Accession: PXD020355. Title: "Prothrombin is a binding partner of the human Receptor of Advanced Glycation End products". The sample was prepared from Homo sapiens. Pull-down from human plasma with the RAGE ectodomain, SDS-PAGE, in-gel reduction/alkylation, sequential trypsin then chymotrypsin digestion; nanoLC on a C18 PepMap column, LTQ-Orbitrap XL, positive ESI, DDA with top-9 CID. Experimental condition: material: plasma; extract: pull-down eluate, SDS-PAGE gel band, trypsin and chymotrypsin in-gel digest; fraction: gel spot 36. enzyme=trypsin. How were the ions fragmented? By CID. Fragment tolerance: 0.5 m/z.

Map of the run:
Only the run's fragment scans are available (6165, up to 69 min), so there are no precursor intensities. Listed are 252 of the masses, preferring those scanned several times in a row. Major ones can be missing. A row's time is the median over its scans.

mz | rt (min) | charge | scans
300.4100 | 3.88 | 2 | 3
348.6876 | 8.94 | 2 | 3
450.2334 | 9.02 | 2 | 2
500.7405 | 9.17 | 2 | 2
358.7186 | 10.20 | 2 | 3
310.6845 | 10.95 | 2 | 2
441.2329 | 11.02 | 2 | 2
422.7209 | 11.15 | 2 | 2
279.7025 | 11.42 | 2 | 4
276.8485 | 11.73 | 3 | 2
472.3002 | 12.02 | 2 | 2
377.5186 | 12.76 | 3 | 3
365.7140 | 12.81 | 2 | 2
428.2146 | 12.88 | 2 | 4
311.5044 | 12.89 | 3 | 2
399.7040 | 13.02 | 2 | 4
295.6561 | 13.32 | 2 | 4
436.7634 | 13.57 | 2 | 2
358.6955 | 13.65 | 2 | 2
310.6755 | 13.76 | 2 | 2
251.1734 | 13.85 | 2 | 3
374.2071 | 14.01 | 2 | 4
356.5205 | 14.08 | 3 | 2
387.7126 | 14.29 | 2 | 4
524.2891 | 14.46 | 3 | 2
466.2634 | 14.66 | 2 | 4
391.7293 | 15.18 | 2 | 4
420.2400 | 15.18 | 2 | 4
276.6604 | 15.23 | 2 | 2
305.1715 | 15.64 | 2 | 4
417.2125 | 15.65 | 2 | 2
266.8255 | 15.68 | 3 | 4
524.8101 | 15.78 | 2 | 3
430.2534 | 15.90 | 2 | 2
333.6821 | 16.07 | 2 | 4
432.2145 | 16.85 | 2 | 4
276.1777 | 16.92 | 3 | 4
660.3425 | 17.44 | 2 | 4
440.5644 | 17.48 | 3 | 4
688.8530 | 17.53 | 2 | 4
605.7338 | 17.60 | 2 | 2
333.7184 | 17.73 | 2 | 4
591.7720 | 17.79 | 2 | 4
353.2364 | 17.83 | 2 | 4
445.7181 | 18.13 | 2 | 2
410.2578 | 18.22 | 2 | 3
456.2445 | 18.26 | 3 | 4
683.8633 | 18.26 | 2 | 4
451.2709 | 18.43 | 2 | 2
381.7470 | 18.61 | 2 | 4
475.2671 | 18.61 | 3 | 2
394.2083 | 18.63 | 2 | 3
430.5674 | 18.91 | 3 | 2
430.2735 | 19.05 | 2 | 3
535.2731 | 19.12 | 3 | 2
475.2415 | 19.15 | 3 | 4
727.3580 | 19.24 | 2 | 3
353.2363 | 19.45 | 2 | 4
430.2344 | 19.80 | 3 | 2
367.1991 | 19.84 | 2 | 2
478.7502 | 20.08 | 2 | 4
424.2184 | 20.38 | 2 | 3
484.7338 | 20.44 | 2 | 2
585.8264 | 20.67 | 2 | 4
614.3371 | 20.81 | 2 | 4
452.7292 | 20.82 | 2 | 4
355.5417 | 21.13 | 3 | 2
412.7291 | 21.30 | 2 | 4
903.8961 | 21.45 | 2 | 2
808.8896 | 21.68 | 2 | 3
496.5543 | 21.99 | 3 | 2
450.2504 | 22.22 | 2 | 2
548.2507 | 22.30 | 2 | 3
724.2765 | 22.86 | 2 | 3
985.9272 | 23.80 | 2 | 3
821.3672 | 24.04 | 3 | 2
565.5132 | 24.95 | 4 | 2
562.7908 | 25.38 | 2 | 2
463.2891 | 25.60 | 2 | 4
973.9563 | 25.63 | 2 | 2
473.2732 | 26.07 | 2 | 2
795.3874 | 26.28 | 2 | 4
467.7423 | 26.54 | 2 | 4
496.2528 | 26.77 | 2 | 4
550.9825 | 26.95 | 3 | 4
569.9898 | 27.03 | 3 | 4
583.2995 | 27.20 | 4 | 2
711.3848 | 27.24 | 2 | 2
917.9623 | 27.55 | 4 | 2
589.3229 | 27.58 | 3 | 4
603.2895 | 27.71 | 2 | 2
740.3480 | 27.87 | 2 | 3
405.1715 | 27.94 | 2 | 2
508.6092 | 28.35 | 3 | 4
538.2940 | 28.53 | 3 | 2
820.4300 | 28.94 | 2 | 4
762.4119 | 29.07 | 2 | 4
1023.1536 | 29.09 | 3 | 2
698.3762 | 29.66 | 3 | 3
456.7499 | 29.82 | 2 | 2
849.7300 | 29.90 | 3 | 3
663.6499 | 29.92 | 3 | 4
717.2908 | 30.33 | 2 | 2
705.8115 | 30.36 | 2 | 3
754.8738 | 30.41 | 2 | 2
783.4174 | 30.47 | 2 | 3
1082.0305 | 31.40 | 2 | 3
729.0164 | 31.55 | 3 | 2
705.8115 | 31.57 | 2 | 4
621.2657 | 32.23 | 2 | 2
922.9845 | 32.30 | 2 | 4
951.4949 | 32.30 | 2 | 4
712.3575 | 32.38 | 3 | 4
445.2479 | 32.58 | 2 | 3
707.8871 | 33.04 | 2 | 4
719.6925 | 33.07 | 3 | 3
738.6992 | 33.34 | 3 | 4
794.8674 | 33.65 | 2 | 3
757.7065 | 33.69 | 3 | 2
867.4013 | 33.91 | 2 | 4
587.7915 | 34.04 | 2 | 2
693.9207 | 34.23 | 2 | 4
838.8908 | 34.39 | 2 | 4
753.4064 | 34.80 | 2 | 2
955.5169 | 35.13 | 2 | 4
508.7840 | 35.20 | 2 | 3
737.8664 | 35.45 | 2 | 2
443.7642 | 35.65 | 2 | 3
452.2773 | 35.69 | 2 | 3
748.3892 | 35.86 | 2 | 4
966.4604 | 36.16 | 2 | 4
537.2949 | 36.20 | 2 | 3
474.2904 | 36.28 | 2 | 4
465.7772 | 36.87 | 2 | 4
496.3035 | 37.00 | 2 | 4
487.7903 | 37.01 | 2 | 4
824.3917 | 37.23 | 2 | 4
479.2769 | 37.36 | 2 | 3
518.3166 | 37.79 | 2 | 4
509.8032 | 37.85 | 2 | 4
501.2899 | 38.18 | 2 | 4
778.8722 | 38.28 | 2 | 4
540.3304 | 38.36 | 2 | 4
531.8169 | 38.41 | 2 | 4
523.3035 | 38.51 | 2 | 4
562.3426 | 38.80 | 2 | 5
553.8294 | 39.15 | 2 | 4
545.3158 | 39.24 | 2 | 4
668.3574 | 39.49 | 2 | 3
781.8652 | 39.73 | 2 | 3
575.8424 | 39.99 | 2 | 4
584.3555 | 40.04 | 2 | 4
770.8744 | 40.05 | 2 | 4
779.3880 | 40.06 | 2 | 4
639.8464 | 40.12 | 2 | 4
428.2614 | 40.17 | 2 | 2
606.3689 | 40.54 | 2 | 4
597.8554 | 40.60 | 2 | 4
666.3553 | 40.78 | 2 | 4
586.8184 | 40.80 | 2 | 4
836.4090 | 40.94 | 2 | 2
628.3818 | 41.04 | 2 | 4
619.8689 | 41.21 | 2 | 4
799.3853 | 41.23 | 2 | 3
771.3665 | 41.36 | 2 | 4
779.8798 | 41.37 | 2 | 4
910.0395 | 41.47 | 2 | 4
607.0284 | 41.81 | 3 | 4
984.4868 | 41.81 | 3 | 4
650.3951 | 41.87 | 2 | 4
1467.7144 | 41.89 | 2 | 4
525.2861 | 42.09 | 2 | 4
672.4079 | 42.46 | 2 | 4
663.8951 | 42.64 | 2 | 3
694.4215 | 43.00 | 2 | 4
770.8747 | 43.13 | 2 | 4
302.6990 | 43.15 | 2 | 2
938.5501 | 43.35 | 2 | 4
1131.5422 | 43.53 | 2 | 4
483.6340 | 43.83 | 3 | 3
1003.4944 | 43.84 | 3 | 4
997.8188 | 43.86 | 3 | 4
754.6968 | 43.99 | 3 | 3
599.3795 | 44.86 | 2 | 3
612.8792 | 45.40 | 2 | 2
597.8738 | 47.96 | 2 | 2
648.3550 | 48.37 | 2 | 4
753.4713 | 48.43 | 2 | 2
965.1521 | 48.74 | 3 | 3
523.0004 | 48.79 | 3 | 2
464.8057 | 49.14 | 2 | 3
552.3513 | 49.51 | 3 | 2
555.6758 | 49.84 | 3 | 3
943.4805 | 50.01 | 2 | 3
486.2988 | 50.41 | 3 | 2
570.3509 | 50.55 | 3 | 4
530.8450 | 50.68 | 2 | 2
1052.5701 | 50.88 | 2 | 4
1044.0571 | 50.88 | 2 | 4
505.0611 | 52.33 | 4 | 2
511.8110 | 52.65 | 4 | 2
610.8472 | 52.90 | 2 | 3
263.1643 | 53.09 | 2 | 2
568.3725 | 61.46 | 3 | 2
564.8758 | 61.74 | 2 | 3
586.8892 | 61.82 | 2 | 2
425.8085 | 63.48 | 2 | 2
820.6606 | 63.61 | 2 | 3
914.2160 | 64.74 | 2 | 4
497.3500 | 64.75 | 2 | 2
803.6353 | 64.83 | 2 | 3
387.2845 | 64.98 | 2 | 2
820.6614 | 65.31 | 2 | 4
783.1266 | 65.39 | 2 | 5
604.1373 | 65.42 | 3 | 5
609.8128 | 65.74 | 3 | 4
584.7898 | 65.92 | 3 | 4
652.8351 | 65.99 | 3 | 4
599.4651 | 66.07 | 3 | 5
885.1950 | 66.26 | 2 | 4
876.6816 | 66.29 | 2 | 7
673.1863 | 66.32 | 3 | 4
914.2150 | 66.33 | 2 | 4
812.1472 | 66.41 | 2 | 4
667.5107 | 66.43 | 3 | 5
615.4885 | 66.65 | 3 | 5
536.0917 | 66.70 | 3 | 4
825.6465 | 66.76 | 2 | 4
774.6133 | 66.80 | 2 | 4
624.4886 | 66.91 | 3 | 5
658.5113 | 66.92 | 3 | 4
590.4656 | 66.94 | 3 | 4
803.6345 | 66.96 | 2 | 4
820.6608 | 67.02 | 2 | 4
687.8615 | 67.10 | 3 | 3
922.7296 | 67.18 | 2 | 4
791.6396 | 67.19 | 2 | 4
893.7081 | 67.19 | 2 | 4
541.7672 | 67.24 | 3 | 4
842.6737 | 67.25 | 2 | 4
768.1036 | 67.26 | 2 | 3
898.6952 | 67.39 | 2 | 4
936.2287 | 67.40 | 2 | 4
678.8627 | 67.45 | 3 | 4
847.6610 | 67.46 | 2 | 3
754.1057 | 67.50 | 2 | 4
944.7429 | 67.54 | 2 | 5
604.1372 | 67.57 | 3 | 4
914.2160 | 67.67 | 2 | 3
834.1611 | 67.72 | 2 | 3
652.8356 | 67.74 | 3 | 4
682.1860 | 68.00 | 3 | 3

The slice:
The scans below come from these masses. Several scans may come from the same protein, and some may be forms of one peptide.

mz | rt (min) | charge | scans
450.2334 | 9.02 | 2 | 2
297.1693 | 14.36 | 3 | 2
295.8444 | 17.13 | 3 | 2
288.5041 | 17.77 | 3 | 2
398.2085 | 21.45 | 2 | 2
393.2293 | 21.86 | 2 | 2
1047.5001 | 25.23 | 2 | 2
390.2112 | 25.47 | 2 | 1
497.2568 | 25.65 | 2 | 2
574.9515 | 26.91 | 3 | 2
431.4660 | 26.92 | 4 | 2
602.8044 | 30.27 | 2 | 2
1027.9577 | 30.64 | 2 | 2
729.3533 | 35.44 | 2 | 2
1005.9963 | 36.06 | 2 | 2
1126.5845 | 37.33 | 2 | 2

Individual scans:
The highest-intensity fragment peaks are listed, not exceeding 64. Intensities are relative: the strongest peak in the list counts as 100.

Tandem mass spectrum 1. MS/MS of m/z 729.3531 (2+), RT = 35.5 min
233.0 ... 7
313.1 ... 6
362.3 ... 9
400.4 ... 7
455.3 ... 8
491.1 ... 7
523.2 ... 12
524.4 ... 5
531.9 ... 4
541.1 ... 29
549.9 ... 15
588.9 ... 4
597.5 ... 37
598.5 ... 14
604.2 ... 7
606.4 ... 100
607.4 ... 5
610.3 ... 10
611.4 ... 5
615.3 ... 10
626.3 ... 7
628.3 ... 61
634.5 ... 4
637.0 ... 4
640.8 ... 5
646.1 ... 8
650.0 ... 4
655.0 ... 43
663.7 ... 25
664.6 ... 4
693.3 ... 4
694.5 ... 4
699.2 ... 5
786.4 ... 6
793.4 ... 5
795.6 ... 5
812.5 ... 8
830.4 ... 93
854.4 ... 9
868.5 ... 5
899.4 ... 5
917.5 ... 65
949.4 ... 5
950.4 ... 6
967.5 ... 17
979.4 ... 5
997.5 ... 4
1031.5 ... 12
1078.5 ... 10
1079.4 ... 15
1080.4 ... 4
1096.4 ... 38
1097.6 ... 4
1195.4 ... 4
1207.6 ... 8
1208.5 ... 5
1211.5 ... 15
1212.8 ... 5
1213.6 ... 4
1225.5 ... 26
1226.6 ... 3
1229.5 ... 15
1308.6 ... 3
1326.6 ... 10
Ions assigned: 233.0 y2+, 362.3 y3+, 491.1 y4+, 604.2 y5+, 830.4 y7+, 917.5 y8+, 1031.5 y9+, 1229.5 y11+, 541.1 b5+, 628.3 b6+, 854.4 b8+, 967.5 b9+, 1096.4 b10+, 1225.5 b11+, 1326.6 b12+, 812.5 y7-H2O+, 899.4 y8-H2O+, 1211.5 y11-H2O+, 523.2 b5-H2O+, 610.3 b6-H2O+, 949.4 b9-H2O+, 950.4 b9-NH3+, 1078.5 b10-H2O+, 1079.4 b10-NH3+, 1207.6 b11-H2O+, 1308.6 b12-H2O+, 524.4 b5-H2O+ iso1, 1080.4 b10-NH3+ iso1, 1226.6 b11+ iso1
Peptide candidates:
1. DIPTNSPELEETL - near certain, 99%

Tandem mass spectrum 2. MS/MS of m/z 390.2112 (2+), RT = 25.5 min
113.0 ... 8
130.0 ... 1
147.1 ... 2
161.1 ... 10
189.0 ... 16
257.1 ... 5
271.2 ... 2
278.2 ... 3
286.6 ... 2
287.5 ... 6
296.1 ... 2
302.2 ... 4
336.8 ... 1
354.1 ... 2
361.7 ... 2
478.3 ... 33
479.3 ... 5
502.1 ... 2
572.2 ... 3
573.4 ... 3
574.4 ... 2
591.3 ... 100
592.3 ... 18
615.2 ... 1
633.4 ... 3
Ions assigned: 147.1 y1+, 278.2 y2+, 478.3 y4+, 591.3 y5+, 296.1 y5++, 361.7 y6++, 189.0 b2+, 302.2 b3+, 633.4 b6+, 573.4 y5-H2O+, 161.1 a2+, 479.3 y4+ iso1, 592.3 y5+ iso1
Peptide candidates:
1. GMISLMK - near certain, 99%

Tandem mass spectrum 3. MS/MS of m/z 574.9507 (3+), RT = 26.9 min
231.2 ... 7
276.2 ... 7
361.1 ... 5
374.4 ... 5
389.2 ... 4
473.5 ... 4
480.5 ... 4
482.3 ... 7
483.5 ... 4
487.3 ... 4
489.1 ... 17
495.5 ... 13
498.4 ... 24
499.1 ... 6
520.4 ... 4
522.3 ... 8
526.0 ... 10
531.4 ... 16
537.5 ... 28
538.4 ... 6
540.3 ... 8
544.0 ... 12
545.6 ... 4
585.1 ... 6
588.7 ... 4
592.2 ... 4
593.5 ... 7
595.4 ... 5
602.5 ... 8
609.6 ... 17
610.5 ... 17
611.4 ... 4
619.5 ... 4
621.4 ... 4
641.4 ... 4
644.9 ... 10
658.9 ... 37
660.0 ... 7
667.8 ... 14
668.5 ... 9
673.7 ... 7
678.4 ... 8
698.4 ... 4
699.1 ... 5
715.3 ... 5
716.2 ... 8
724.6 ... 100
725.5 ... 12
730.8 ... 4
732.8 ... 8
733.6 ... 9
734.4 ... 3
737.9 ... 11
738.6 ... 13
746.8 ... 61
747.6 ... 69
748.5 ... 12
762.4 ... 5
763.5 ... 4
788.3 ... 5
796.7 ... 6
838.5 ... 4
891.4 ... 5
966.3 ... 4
Ions assigned: 231.2 y2+, 482.3 y5+, 374.4 y7++, 495.5 y9++, 667.8 y12++, 724.6 y13++, 276.2 b2+, 389.2 b3+, 619.5 b5+, 489.1 b8++, 621.4 b10++, 678.4 b12++, 746.8 b13++, 498.4 b13+++, 531.4 b14+++, 544.0 y10-H2O++, 658.9 y12-H2O++, 737.9 b13-H2O++, 610.5 y11++ or y6+
Peptide candidates:
1. FKLDDDLEHQGGHVL - near certain, 99%

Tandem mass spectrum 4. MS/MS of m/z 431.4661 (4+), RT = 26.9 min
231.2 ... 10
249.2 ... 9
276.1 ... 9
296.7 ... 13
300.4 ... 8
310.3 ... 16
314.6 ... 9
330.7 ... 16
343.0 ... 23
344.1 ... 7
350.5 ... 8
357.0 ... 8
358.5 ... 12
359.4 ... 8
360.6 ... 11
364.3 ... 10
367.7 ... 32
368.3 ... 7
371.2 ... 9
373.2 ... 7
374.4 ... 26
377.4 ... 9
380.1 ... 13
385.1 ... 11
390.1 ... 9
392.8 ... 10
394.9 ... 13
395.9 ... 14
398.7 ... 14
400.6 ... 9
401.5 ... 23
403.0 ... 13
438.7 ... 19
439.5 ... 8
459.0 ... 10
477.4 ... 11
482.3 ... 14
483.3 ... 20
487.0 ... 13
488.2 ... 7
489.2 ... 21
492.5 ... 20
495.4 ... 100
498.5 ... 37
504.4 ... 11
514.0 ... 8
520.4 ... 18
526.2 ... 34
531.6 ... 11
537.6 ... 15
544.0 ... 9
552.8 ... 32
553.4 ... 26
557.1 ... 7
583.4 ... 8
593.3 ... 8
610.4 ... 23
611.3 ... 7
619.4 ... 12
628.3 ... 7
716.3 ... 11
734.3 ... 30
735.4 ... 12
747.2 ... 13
The same neutral mass as scan 3, in a different charge state and at about the same time. Recurring here: that scan's b2+, b5+, b13+++, y2+, y5+, y7++ and y9++.
Ions assigned: 231.2 y2+, 368.3 y3+, 482.3 y5+, 374.4 y7++, 438.7 y8++, 495.4 y9++, 552.8 y10++, 526.2 y14+++, 276.1 b2+, 504.4 b4+, 619.4 b5+, 310.3 b5++, 734.3 b6+, 367.7 b6++, 498.5 b13+++, 593.3 y6-NH3+, 371.2 b3-H2O+, 610.4 y6+ or y11++, 735.4 b6+ iso1
Peptide candidates:
1. FKLDDDLEHQGGHVL - near certain, 99%

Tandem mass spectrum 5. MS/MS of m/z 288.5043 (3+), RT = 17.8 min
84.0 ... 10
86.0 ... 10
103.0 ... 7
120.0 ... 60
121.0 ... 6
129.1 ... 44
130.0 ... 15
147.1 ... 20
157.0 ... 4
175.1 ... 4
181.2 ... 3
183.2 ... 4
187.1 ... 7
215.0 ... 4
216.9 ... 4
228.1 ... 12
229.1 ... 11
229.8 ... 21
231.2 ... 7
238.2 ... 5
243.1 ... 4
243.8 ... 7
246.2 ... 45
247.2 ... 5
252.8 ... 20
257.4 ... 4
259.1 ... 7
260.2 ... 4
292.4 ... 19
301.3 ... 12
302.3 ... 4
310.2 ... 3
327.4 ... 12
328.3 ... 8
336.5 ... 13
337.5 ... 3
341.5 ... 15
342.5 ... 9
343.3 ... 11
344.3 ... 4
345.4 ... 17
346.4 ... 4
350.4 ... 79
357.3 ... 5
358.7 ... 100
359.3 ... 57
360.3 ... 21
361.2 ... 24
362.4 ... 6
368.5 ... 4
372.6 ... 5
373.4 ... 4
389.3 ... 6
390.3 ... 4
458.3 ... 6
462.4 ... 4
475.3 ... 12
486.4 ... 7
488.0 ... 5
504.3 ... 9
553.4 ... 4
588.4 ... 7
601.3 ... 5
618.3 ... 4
Ions assigned: 147.1 y1+, 246.2 y2+, 360.3 y3+, 475.3 y4+, 238.2 y4++, 588.4 y5+, 358.7 y6++, 389.3 b3+, 504.3 b4+, 252.8 b4++, 618.3 b5+, 129.1 y1-H2O+, 361.2 a3+, 86.0 immonium L/I, 120.0 immonium F
Peptide candidates:
1. FKIDNVK - near certain, 99%

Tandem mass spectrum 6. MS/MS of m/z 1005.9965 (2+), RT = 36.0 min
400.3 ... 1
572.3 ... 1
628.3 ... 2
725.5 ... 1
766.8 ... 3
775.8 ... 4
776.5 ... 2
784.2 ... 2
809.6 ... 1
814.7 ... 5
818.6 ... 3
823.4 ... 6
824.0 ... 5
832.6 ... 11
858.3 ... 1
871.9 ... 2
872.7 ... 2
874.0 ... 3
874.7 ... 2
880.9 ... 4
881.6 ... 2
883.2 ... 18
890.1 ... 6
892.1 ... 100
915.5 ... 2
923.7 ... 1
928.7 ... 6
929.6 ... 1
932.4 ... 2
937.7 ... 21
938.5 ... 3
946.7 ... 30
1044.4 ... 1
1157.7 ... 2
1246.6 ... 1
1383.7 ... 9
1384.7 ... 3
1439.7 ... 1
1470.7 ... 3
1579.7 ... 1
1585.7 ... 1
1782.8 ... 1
Against scan 1, this peptide measures about 553.29 Da heavier. Recurring here: that scan's b6+. Moved by the same mass: scan 1's y3+ to 915.5 (y8+ here), y7+ to 1383.7 (y12+ here), y8+ to 1470.7 (y13+ here).
Ions assigned: 572.3 y5+, 915.5 y8+, 1383.7 y12+, 1470.7 y13+, 892.1 y16++, 628.3 b6+, 1439.7 b13+, 890.1 b16++, 946.7 b17++, 883.2 y16-H2O++, 937.7 b17-H2O++, 1384.7 y12+ iso1
Peptide candidates:
1. DIPTNSPELEETLTHTIT - near certain, 99%

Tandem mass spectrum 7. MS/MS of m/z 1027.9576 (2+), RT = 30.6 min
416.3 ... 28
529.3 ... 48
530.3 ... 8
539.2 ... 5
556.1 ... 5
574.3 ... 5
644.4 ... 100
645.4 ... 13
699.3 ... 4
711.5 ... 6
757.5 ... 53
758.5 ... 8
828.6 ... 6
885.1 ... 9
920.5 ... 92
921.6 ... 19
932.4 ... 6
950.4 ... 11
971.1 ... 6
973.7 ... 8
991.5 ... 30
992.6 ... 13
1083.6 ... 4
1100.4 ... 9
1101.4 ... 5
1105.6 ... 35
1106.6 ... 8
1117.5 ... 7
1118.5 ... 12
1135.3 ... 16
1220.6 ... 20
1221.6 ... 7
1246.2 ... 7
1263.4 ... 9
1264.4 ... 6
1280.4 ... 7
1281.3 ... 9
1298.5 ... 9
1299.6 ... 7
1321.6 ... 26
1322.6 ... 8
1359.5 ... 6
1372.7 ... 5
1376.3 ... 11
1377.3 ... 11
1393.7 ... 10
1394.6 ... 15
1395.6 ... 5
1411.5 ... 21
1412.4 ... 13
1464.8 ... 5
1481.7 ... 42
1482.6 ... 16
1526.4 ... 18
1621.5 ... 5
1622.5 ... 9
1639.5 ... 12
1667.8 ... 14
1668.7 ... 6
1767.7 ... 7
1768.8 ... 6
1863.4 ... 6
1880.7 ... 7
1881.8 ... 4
Ions assigned: 416.3 y3+, 529.3 y4+, 644.4 y5+, 757.5 y6+, 920.5 y7+, 991.5 y8+, 1105.6 y9+, 1220.6 y10+, 1321.6 y11+, 1481.7 y12+, 1667.8 y14+, 885.1 y15++, 971.1 y17++, 574.3 b6+, 950.4 b9+, 1135.3 b11+, 1298.5 b12+, 1411.5 b13+, 1526.4 b14+, 1639.5 b15+, 1767.7 b16+, 1880.7 b17+, 1464.8 y12-NH3+, 556.1 b6-H2O+, 932.4 b9-H2O+, 1117.5 b11-H2O+, 1118.5 b11-NH3+, 1280.4 b12-H2O+, 1393.7 b13-H2O+, 1394.6 b13-NH3+, 1621.5 b15-H2O+, 530.3 y4+ iso1, 645.4 y5+ iso1, 758.5 y6+ iso1, 921.6 y7+ iso1, 992.6 y8+ iso1, 1106.6 y9+ iso1, 1221.6 y10+ iso1, 1299.6 b12+ iso1, 1322.6 y11+ iso1, 1395.6 b13-NH3+ iso1, 1412.4 b13+ iso1, 1482.6 y12+ iso1, 1668.7 y14+ iso1, 1881.8 b17+ iso1
Peptide candidates:
1. NGDTGEC[Carbamidomethyl]TDNAYIDIQLR - near certain, 99%

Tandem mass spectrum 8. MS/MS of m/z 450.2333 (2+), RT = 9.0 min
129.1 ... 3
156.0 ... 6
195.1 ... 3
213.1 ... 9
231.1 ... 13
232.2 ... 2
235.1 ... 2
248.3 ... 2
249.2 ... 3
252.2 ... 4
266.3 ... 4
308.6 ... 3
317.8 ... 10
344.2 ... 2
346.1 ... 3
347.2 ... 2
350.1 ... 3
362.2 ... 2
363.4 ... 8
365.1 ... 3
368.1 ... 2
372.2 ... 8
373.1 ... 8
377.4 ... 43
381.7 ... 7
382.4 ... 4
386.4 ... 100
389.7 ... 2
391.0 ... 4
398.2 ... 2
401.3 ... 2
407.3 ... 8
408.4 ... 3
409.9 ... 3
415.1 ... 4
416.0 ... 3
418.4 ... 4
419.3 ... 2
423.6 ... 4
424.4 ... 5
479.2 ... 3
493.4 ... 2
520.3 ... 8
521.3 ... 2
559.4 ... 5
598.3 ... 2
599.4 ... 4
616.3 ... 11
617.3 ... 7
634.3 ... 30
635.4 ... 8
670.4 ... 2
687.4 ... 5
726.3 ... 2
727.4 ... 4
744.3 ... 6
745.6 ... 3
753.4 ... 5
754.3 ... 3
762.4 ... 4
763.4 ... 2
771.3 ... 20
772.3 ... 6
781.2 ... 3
Ions assigned: 156.0 y1+, 213.1 y2+, 350.1 y3+, 407.3 y4+, 520.3 y5+, 634.3 y6+, 317.8 y6++, 771.3 y7+, 386.4 y7++, 266.3 b2+, 493.4 b4+, 687.4 b6+, 744.3 b7+, 373.1 b7++, 195.1 y2-H2O+, 616.3 y6-H2O+, 248.3 b2-H2O+, 249.2 b2-NH3+, 362.2 b3-H2O+, 726.3 b7-H2O+, 727.4 b7-NH3+, 408.4 y4+ iso1, 521.3 y5+ iso1, 635.4 y6+ iso1, 772.3 y7+ iso1
Peptide candidates:
1. KHNLGHGH - near certain, 99%

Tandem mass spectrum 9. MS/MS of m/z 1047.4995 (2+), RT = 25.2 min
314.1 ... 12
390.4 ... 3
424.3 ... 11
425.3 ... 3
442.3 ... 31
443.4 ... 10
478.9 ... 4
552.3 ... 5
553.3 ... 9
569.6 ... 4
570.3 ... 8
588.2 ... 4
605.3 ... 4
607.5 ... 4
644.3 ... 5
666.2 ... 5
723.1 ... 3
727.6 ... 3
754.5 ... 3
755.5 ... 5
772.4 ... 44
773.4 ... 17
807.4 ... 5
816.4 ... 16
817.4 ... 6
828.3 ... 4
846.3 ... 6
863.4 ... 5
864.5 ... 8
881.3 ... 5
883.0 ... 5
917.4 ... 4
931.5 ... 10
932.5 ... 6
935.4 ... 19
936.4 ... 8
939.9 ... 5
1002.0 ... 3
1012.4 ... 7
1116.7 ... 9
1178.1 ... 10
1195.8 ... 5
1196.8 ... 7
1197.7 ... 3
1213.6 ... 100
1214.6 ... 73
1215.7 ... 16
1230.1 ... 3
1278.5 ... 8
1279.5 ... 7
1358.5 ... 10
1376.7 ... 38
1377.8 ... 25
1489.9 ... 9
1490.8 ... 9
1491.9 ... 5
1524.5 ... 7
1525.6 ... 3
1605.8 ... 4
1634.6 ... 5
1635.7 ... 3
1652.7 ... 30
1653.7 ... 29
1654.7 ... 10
Ions assigned: 442.3 y4+, 570.3 y5+, 816.4 y7+, 931.5 y8+, 1116.7 y10+, 1213.6 y11+, 607.5 y11++, 1376.7 y12+, 1489.9 y13+, 883.0 y15++, 939.9 y16++, 605.3 b5+, 881.3 b7+, 1278.5 b11+, 1652.7 b14+, 424.3 y4-H2O+, 552.3 y5-H2O+, 553.3 y5-NH3+, 1195.8 y11-H2O+, 588.2 b5-NH3+, 863.4 b7-H2O+, 443.4 y4+ iso1, 817.4 y7+ iso1, 932.5 y8+ iso1, 1214.6 y11+ iso1, 1279.5 b11+ iso1, 1377.8 y12+ iso1, 1490.8 y13+ iso1, 1653.7 b14+ iso1
Peptide candidates:
1. SQNC[Carbamidomethyl]DIYPGKDFVQPPTK - near certain, 99%

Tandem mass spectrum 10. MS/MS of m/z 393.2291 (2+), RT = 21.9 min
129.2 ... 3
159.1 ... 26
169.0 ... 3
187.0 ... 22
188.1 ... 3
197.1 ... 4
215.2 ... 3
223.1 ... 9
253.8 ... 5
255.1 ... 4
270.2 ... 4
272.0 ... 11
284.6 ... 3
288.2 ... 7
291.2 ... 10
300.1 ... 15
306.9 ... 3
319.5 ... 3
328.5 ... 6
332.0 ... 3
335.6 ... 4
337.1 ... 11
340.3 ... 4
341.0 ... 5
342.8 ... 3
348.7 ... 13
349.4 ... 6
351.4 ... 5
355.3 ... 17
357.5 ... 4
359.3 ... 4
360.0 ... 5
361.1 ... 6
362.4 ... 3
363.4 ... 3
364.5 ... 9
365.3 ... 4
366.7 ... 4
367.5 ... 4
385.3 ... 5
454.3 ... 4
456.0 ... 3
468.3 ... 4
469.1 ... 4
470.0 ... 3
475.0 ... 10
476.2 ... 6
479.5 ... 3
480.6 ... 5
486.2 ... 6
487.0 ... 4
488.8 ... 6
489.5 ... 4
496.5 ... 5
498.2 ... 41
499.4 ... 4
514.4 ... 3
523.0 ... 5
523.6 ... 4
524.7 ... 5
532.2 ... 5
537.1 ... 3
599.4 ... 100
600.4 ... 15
Ions assigned: 300.1 y3+, 599.4 y6+, 486.2 b5+, 348.7 b7++, 159.1 a2+, 187.0 y2+ or b2+, 600.4 y6+ iso1
Peptide candidates:
1. VSNKGLPA - very likely, 90%

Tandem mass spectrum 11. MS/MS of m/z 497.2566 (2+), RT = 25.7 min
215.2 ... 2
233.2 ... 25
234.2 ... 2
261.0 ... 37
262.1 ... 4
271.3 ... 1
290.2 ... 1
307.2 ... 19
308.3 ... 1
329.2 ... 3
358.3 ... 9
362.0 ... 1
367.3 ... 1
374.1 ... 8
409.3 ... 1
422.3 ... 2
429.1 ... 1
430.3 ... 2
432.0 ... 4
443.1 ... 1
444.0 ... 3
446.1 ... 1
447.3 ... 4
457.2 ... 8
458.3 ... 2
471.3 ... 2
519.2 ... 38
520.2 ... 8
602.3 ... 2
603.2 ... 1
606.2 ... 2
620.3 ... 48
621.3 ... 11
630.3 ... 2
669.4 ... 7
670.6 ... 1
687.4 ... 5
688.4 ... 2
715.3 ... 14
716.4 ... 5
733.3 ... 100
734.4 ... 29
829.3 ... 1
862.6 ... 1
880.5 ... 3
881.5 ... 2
Ions assigned: 307.2 y2+, 519.2 y4+, 620.3 y5+, 733.3 y6+, 880.5 y7+, 261.0 b2+, 687.4 b6+, 602.3 y5-H2O+, 715.3 y6-H2O+, 358.3 y6-H2O++, 457.2 b4-H2O+, 669.4 b6-H2O+, 233.2 a2+, 447.3 a4+, 458.3 b4-H2O+ iso1, 520.2 y4+ iso1, 621.3 y5+ iso1, 670.6 b6-H2O+ iso1, 688.4 b6+ iso1, 734.4 y6+ iso1, 881.5 y7+ iso1
Peptide candidates:
1. LFLTPDC[Carbamidomethyl]K - near certain, 99%

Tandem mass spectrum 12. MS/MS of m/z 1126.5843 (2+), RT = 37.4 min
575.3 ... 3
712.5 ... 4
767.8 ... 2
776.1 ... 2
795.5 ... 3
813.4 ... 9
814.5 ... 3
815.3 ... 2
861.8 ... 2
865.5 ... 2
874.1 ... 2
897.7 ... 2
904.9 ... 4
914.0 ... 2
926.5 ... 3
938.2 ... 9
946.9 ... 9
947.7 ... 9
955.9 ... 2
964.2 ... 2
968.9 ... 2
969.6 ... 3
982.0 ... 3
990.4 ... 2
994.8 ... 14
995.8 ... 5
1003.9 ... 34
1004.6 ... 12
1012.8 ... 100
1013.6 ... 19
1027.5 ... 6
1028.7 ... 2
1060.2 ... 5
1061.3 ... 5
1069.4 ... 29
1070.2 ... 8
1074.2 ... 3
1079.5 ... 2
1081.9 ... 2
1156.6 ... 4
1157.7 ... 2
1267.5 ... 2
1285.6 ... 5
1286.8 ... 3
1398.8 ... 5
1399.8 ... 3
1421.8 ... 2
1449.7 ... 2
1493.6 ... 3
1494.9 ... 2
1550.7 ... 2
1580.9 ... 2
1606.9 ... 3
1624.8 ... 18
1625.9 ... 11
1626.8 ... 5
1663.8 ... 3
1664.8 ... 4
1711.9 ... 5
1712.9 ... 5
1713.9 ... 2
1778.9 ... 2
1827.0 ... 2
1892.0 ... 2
Relative to scan 6, this peptide measures about 241.18 Da heavier. Recurring here: scan 6's b17++. Moved by the same mass, divided by the ion's charge: that scan's y5+ to 813.4 (y7+ here), y8+ to 1156.6 (y10+ here), y12+ to 1624.8 (y14+ here), y13+ to 1711.9 (y15+ here), y16++ to 1012.8 (y18++ here).
Ions assigned: 575.3 y5+, 712.5 y6+, 813.4 y7+, 926.5 y8+, 1027.5 y9+, 1156.6 y10+, 1285.6 y11+, 1398.8 y12+, 1624.8 y14+, 1711.9 y15+, 1012.8 y18++, 1069.4 y19++, 1778.9 b16+, 1892.0 b17+, 946.9 b17++, 795.5 y7-H2O+, 1606.9 y14-H2O+, 1003.9 y18-H2O++, 1079.5 b10-NH3+, 814.5 y7+ iso1, 1028.7 y9+ iso1, 1157.7 y10+ iso1, 1286.8 y11+ iso1, 1399.8 y12+ iso1, 1625.9 y14+ iso1, 1712.9 y15+ iso1
Peptide candidates:
1. DIPTNSPELEETLTHTITKL - near certain, 99%

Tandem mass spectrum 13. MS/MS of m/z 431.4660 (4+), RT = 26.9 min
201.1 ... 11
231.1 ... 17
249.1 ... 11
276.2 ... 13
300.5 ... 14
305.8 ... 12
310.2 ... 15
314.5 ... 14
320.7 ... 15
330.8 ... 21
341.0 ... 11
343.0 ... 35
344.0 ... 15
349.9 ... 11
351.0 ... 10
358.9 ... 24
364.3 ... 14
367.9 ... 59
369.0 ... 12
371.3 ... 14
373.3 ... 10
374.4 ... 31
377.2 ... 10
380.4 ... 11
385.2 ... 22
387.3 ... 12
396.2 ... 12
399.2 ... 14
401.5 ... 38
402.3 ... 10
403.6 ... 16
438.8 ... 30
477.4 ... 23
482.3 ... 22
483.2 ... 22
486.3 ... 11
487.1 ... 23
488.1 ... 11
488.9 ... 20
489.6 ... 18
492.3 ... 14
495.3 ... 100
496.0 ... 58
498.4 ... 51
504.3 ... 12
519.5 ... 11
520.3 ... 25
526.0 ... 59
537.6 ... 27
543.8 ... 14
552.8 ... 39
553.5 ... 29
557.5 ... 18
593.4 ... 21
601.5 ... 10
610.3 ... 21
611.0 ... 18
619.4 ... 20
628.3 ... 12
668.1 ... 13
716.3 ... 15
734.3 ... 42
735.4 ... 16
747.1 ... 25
Same precursor as scan 4 and at about the same time. Recurring here: that scan's b13+++, y2+, y5+, y7++, y8++, y9++, y10++ and y14+++.
Ions assigned: 231.1 y2+, 482.3 y5+, 374.4 y7++, 438.8 y8++, 495.3 y9++, 552.8 y10++, 526.0 y14+++, 276.2 b2+, 504.3 b4+, 619.4 b5+, 734.3 b6+, 488.9 b8++, 557.5 b9++, 498.4 b13+++, 367.9 b6++ or y3+, 610.3 y6+ or y11++, 735.4 b6+ iso1
Peptide candidates:
1. FKLDDDLEHQGGHVL - near certain, 99%

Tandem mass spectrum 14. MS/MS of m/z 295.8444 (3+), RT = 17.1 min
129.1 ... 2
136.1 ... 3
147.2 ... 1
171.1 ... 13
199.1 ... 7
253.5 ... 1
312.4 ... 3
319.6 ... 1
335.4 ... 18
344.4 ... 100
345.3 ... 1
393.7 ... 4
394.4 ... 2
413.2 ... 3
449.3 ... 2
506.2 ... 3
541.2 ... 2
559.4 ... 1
Ions assigned: 344.4 y5++, 393.7 y6++, 199.1 b2+, 335.4 y5-H2O++, 171.1 a2+
Peptide candidates:
1. VVPWEKK - very likely, 95%

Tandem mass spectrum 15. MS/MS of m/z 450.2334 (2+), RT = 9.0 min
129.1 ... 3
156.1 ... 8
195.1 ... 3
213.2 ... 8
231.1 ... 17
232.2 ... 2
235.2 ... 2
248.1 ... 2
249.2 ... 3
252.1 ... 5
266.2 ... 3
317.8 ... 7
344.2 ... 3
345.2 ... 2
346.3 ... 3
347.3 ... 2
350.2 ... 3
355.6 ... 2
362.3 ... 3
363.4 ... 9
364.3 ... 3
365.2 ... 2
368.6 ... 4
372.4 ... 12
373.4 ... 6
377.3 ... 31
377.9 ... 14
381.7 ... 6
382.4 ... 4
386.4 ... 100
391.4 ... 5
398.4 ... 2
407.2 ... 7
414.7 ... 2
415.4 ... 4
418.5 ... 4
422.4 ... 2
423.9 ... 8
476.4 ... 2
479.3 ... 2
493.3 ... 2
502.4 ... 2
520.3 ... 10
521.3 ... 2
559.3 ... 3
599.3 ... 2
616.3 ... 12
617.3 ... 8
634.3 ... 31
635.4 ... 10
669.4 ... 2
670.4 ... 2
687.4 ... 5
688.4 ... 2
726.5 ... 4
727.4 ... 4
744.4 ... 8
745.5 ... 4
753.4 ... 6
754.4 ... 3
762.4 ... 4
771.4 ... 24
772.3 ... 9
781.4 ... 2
Same precursor as scan 8 and at about the same time. Shared peaks include scan 8's y1+, y2+, y3+, y4+, y5+, y6+, y7+ and y7++.
Ions assigned: 156.1 y1+, 213.2 y2+, 350.2 y3+, 407.2 y4+, 520.3 y5+, 634.3 y6+, 771.4 y7+, 386.4 y7++, 266.2 b2+, 493.3 b4+, 687.4 b6+, 744.4 b7+, 195.1 y2-H2O+, 616.3 y6-H2O+, 753.4 y7-H2O+, 248.1 b2-H2O+, 249.2 b2-NH3+, 362.3 b3-H2O+, 669.4 b6-H2O+, 726.5 b7-H2O+, 521.3 y5+ iso1, 635.4 y6+ iso1, 688.4 b6+ iso1, 745.5 b7+ iso1, 772.3 y7+ iso1
Peptide candidates:
1. KHNLGHGH - near certain, 99%

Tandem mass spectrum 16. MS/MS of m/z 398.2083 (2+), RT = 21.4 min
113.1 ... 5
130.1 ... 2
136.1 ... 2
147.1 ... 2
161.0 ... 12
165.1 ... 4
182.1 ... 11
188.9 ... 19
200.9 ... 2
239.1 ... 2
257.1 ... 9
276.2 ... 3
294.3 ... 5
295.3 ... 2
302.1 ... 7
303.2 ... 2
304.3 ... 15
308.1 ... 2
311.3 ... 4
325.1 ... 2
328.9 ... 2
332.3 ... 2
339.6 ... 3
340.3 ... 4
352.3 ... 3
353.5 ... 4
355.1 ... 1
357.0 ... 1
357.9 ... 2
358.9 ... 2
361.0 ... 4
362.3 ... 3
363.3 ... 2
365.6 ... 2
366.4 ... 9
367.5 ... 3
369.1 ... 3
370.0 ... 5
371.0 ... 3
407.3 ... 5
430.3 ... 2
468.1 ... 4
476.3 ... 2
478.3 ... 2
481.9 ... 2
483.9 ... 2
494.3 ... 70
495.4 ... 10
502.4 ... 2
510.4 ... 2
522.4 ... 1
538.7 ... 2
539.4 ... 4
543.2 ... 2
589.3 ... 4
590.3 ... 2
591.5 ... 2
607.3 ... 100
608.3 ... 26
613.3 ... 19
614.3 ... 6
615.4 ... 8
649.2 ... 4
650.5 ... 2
Compared with scan 2, the neutral mass is about 15.99 Da heavier. Recurring here: scan 2's b2+, b3+ and y1+. Shifted by that mass, divided by the ion's charge: that scan's b6+ to 649.2, y2+ to 294.3, y4+ to 494.3, y5+ to 607.3, y5++ to 304.3.
Ions assigned: 147.1 y1+, 294.3 y2+, 407.3 y3+, 494.3 y4+, 607.3 y5+, 304.3 y5++, 188.9 b2+, 302.1 b3+, 649.2 b6+, 276.2 y2-H2O+, 589.3 y5-H2O+, 161.0 a2+, 495.4 y4+ iso1, 608.3 y5+ iso1
Peptide candidates:
1. GMISLM[Oxidation]K - near certain, 99%

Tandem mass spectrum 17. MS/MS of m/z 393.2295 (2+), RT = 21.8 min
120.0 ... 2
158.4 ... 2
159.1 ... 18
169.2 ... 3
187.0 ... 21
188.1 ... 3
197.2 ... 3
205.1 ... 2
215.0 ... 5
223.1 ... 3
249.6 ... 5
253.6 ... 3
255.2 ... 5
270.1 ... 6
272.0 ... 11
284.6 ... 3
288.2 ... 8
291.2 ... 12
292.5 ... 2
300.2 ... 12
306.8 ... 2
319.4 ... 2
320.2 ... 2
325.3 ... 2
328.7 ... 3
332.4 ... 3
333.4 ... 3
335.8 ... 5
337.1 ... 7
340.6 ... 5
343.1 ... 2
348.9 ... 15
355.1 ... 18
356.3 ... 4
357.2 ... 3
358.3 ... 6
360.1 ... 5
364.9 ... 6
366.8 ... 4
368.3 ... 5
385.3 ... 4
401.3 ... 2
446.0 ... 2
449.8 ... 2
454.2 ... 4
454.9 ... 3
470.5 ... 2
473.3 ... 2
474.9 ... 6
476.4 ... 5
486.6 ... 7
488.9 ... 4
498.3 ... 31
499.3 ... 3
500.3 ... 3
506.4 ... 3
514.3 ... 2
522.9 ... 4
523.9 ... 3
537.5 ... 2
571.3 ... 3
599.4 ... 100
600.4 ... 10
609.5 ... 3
Same precursor as scan 10 and at about the same time. Shared peaks include scan 10's b7++, y3+ and y6+.
Ions assigned: 300.2 y3+, 599.4 y6+, 348.9 b7++, 159.1 a2+, 187.0 y2+ or b2+, 600.4 y6+ iso1
Peptide candidates:
1. VSNKGLPA - very likely, 85%

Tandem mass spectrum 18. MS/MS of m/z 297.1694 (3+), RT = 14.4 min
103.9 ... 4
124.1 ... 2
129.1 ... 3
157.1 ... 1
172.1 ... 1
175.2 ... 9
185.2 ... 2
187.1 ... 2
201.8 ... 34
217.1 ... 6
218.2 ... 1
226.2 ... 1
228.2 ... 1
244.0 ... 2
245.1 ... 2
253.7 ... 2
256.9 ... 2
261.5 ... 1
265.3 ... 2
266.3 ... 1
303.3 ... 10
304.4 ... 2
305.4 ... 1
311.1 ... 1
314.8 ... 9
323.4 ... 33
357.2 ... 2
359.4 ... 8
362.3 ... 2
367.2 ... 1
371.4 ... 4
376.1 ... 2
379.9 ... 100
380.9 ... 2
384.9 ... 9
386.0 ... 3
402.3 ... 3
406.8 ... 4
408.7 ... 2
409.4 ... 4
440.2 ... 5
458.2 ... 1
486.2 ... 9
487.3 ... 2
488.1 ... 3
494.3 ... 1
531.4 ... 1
Ions assigned: 175.2 y1+, 303.3 y2+, 402.3 y3+, 201.8 y3++, 323.4 y5++, 379.9 y6++, 359.4 b3+, 488.1 b4+, 217.1 a2+
Peptide candidates:
1. MLNEVKR - near certain, 99%

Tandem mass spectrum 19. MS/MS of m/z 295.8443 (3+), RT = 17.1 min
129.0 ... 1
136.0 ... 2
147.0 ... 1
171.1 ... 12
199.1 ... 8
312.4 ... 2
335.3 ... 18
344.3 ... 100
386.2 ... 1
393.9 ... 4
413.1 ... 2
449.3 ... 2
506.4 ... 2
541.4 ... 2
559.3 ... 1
Same precursor as scan 14 and at about the same time. The peaks in common include that scan's b2+, y5++ and y6++.
Ions assigned: 344.3 y5++, 393.9 y6++, 199.1 b2+, 335.3 y5-H2O++, 171.1 a2+
Peptide candidates:
1. VVPWEKK - near certain, 98%

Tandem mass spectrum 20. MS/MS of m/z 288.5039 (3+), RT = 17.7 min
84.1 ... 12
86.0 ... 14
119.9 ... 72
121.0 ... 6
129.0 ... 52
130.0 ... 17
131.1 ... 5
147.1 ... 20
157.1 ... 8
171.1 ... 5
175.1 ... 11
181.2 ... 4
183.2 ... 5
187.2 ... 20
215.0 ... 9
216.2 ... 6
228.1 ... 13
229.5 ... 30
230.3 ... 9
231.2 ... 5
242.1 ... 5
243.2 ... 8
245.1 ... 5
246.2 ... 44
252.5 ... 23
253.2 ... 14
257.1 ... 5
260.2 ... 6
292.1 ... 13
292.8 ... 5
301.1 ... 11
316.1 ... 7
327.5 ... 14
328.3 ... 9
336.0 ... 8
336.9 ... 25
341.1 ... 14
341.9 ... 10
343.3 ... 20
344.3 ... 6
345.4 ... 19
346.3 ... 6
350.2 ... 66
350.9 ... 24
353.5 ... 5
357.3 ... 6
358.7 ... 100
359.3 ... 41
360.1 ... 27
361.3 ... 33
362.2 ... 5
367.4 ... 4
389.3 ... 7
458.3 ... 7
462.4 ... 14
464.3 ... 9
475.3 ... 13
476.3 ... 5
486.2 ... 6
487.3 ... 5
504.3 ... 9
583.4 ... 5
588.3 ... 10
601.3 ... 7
Same precursor as scan 5 and at about the same time. The peaks in common include that scan's b3+, b4+, y1+, y2+, y4+, y5+ and y6++.
Ions assigned: 147.1 y1+, 246.2 y2+, 475.3 y4+, 588.3 y5+, 358.7 y6++, 389.3 b3+, 504.3 b4+, 129.0 y1-H2O+, 228.1 y2-H2O+, 343.3 y3-NH3+, 361.3 a3+, 86.0 immonium L/I, 119.9 immonium F, 476.3 y4+ iso1
Peptide candidates:
1. FKIDNVK - near certain, 99%

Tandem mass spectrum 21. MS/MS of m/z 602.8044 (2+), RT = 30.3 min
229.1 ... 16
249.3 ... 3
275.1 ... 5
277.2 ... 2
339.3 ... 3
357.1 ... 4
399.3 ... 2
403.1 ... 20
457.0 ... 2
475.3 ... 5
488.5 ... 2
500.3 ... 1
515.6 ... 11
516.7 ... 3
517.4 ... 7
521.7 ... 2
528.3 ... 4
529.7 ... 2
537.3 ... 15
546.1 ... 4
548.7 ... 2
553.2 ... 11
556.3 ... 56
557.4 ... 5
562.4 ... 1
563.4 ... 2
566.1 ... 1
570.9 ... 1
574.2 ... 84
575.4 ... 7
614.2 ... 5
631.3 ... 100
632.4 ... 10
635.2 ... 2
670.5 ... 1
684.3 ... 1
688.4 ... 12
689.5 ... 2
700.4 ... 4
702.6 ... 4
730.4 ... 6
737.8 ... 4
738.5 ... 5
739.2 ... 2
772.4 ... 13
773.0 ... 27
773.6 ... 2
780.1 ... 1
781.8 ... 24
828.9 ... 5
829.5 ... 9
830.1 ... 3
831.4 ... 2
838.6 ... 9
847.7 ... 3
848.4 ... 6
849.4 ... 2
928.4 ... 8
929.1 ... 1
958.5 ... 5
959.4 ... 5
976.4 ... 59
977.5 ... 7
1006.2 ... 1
Ions assigned: 229.1 y2+, 517.4 y4+, 631.3 y5+, 730.4 y6+, 928.4 y8+, 277.2 b2+, 475.3 b4+, 574.2 b5+, 688.4 b6+, 848.4 b7+, 976.4 b8+, 339.3 y3-H2O+, 614.2 y5-NH3+, 556.3 b5-H2O+, 958.5 b8-H2O+, 249.3 a2+, 557.4 b5-H2O+ iso1, 575.4 b5+ iso1, 632.4 y5+ iso1, 689.5 b6+ iso1, 849.4 b7+ iso1, 977.5 b8+ iso1
Peptide candidates:
1. IYPTVNC[Carbamidomethyl]QPL - near certain, 99%

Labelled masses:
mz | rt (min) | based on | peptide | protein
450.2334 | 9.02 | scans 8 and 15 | KHNLGHGH | KNG1
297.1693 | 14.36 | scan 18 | MLNEVKR | KNG1
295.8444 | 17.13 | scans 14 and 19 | VVPWEKK | KNG1
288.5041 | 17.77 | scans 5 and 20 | FKIDNVK | KNG1
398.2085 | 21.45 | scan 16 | GMISLM[Oxidation]K | KNG1
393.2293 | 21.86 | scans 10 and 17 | VSNKGLPA | IGHG2
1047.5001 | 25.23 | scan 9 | SQNC[Carbamidomethyl]DIYPGKDFVQPPTK | KNG1
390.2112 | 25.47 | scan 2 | GMISLMK | KNG1
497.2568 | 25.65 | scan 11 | LFLTPDC[Carbamidomethyl]K | KNG1
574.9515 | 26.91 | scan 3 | FKLDDDLEHQGGHVL | KNG1
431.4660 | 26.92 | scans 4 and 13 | FKLDDDLEHQGGHVL | KNG1
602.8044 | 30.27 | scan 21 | IYPTVNC[Carbamidomethyl]QPL | KNG1
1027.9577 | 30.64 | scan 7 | NGDTGEC[Carbamidomethyl]TDNAYIDIQLR | KNG1
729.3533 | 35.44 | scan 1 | DIPTNSPELEETL | KNG1
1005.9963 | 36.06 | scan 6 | DIPTNSPELEETLTHTIT | KNG1
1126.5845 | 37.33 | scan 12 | DIPTNSPELEETLTHTITKL | KNG1

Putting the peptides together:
- Scans 1, 2, 3, 4, 5, 6, 7, 8, 9, 11, 12, 13, 14, 15, 16, 18, 19, 20 and 21: 13 peptides of Kininogen-1 (KNG1, P01042). These scans cover residues 178-184, 212-219, 223-240, 245-262, 270-289, 299-305, 357-380, 438-445 and 477-491 of its 644 residues.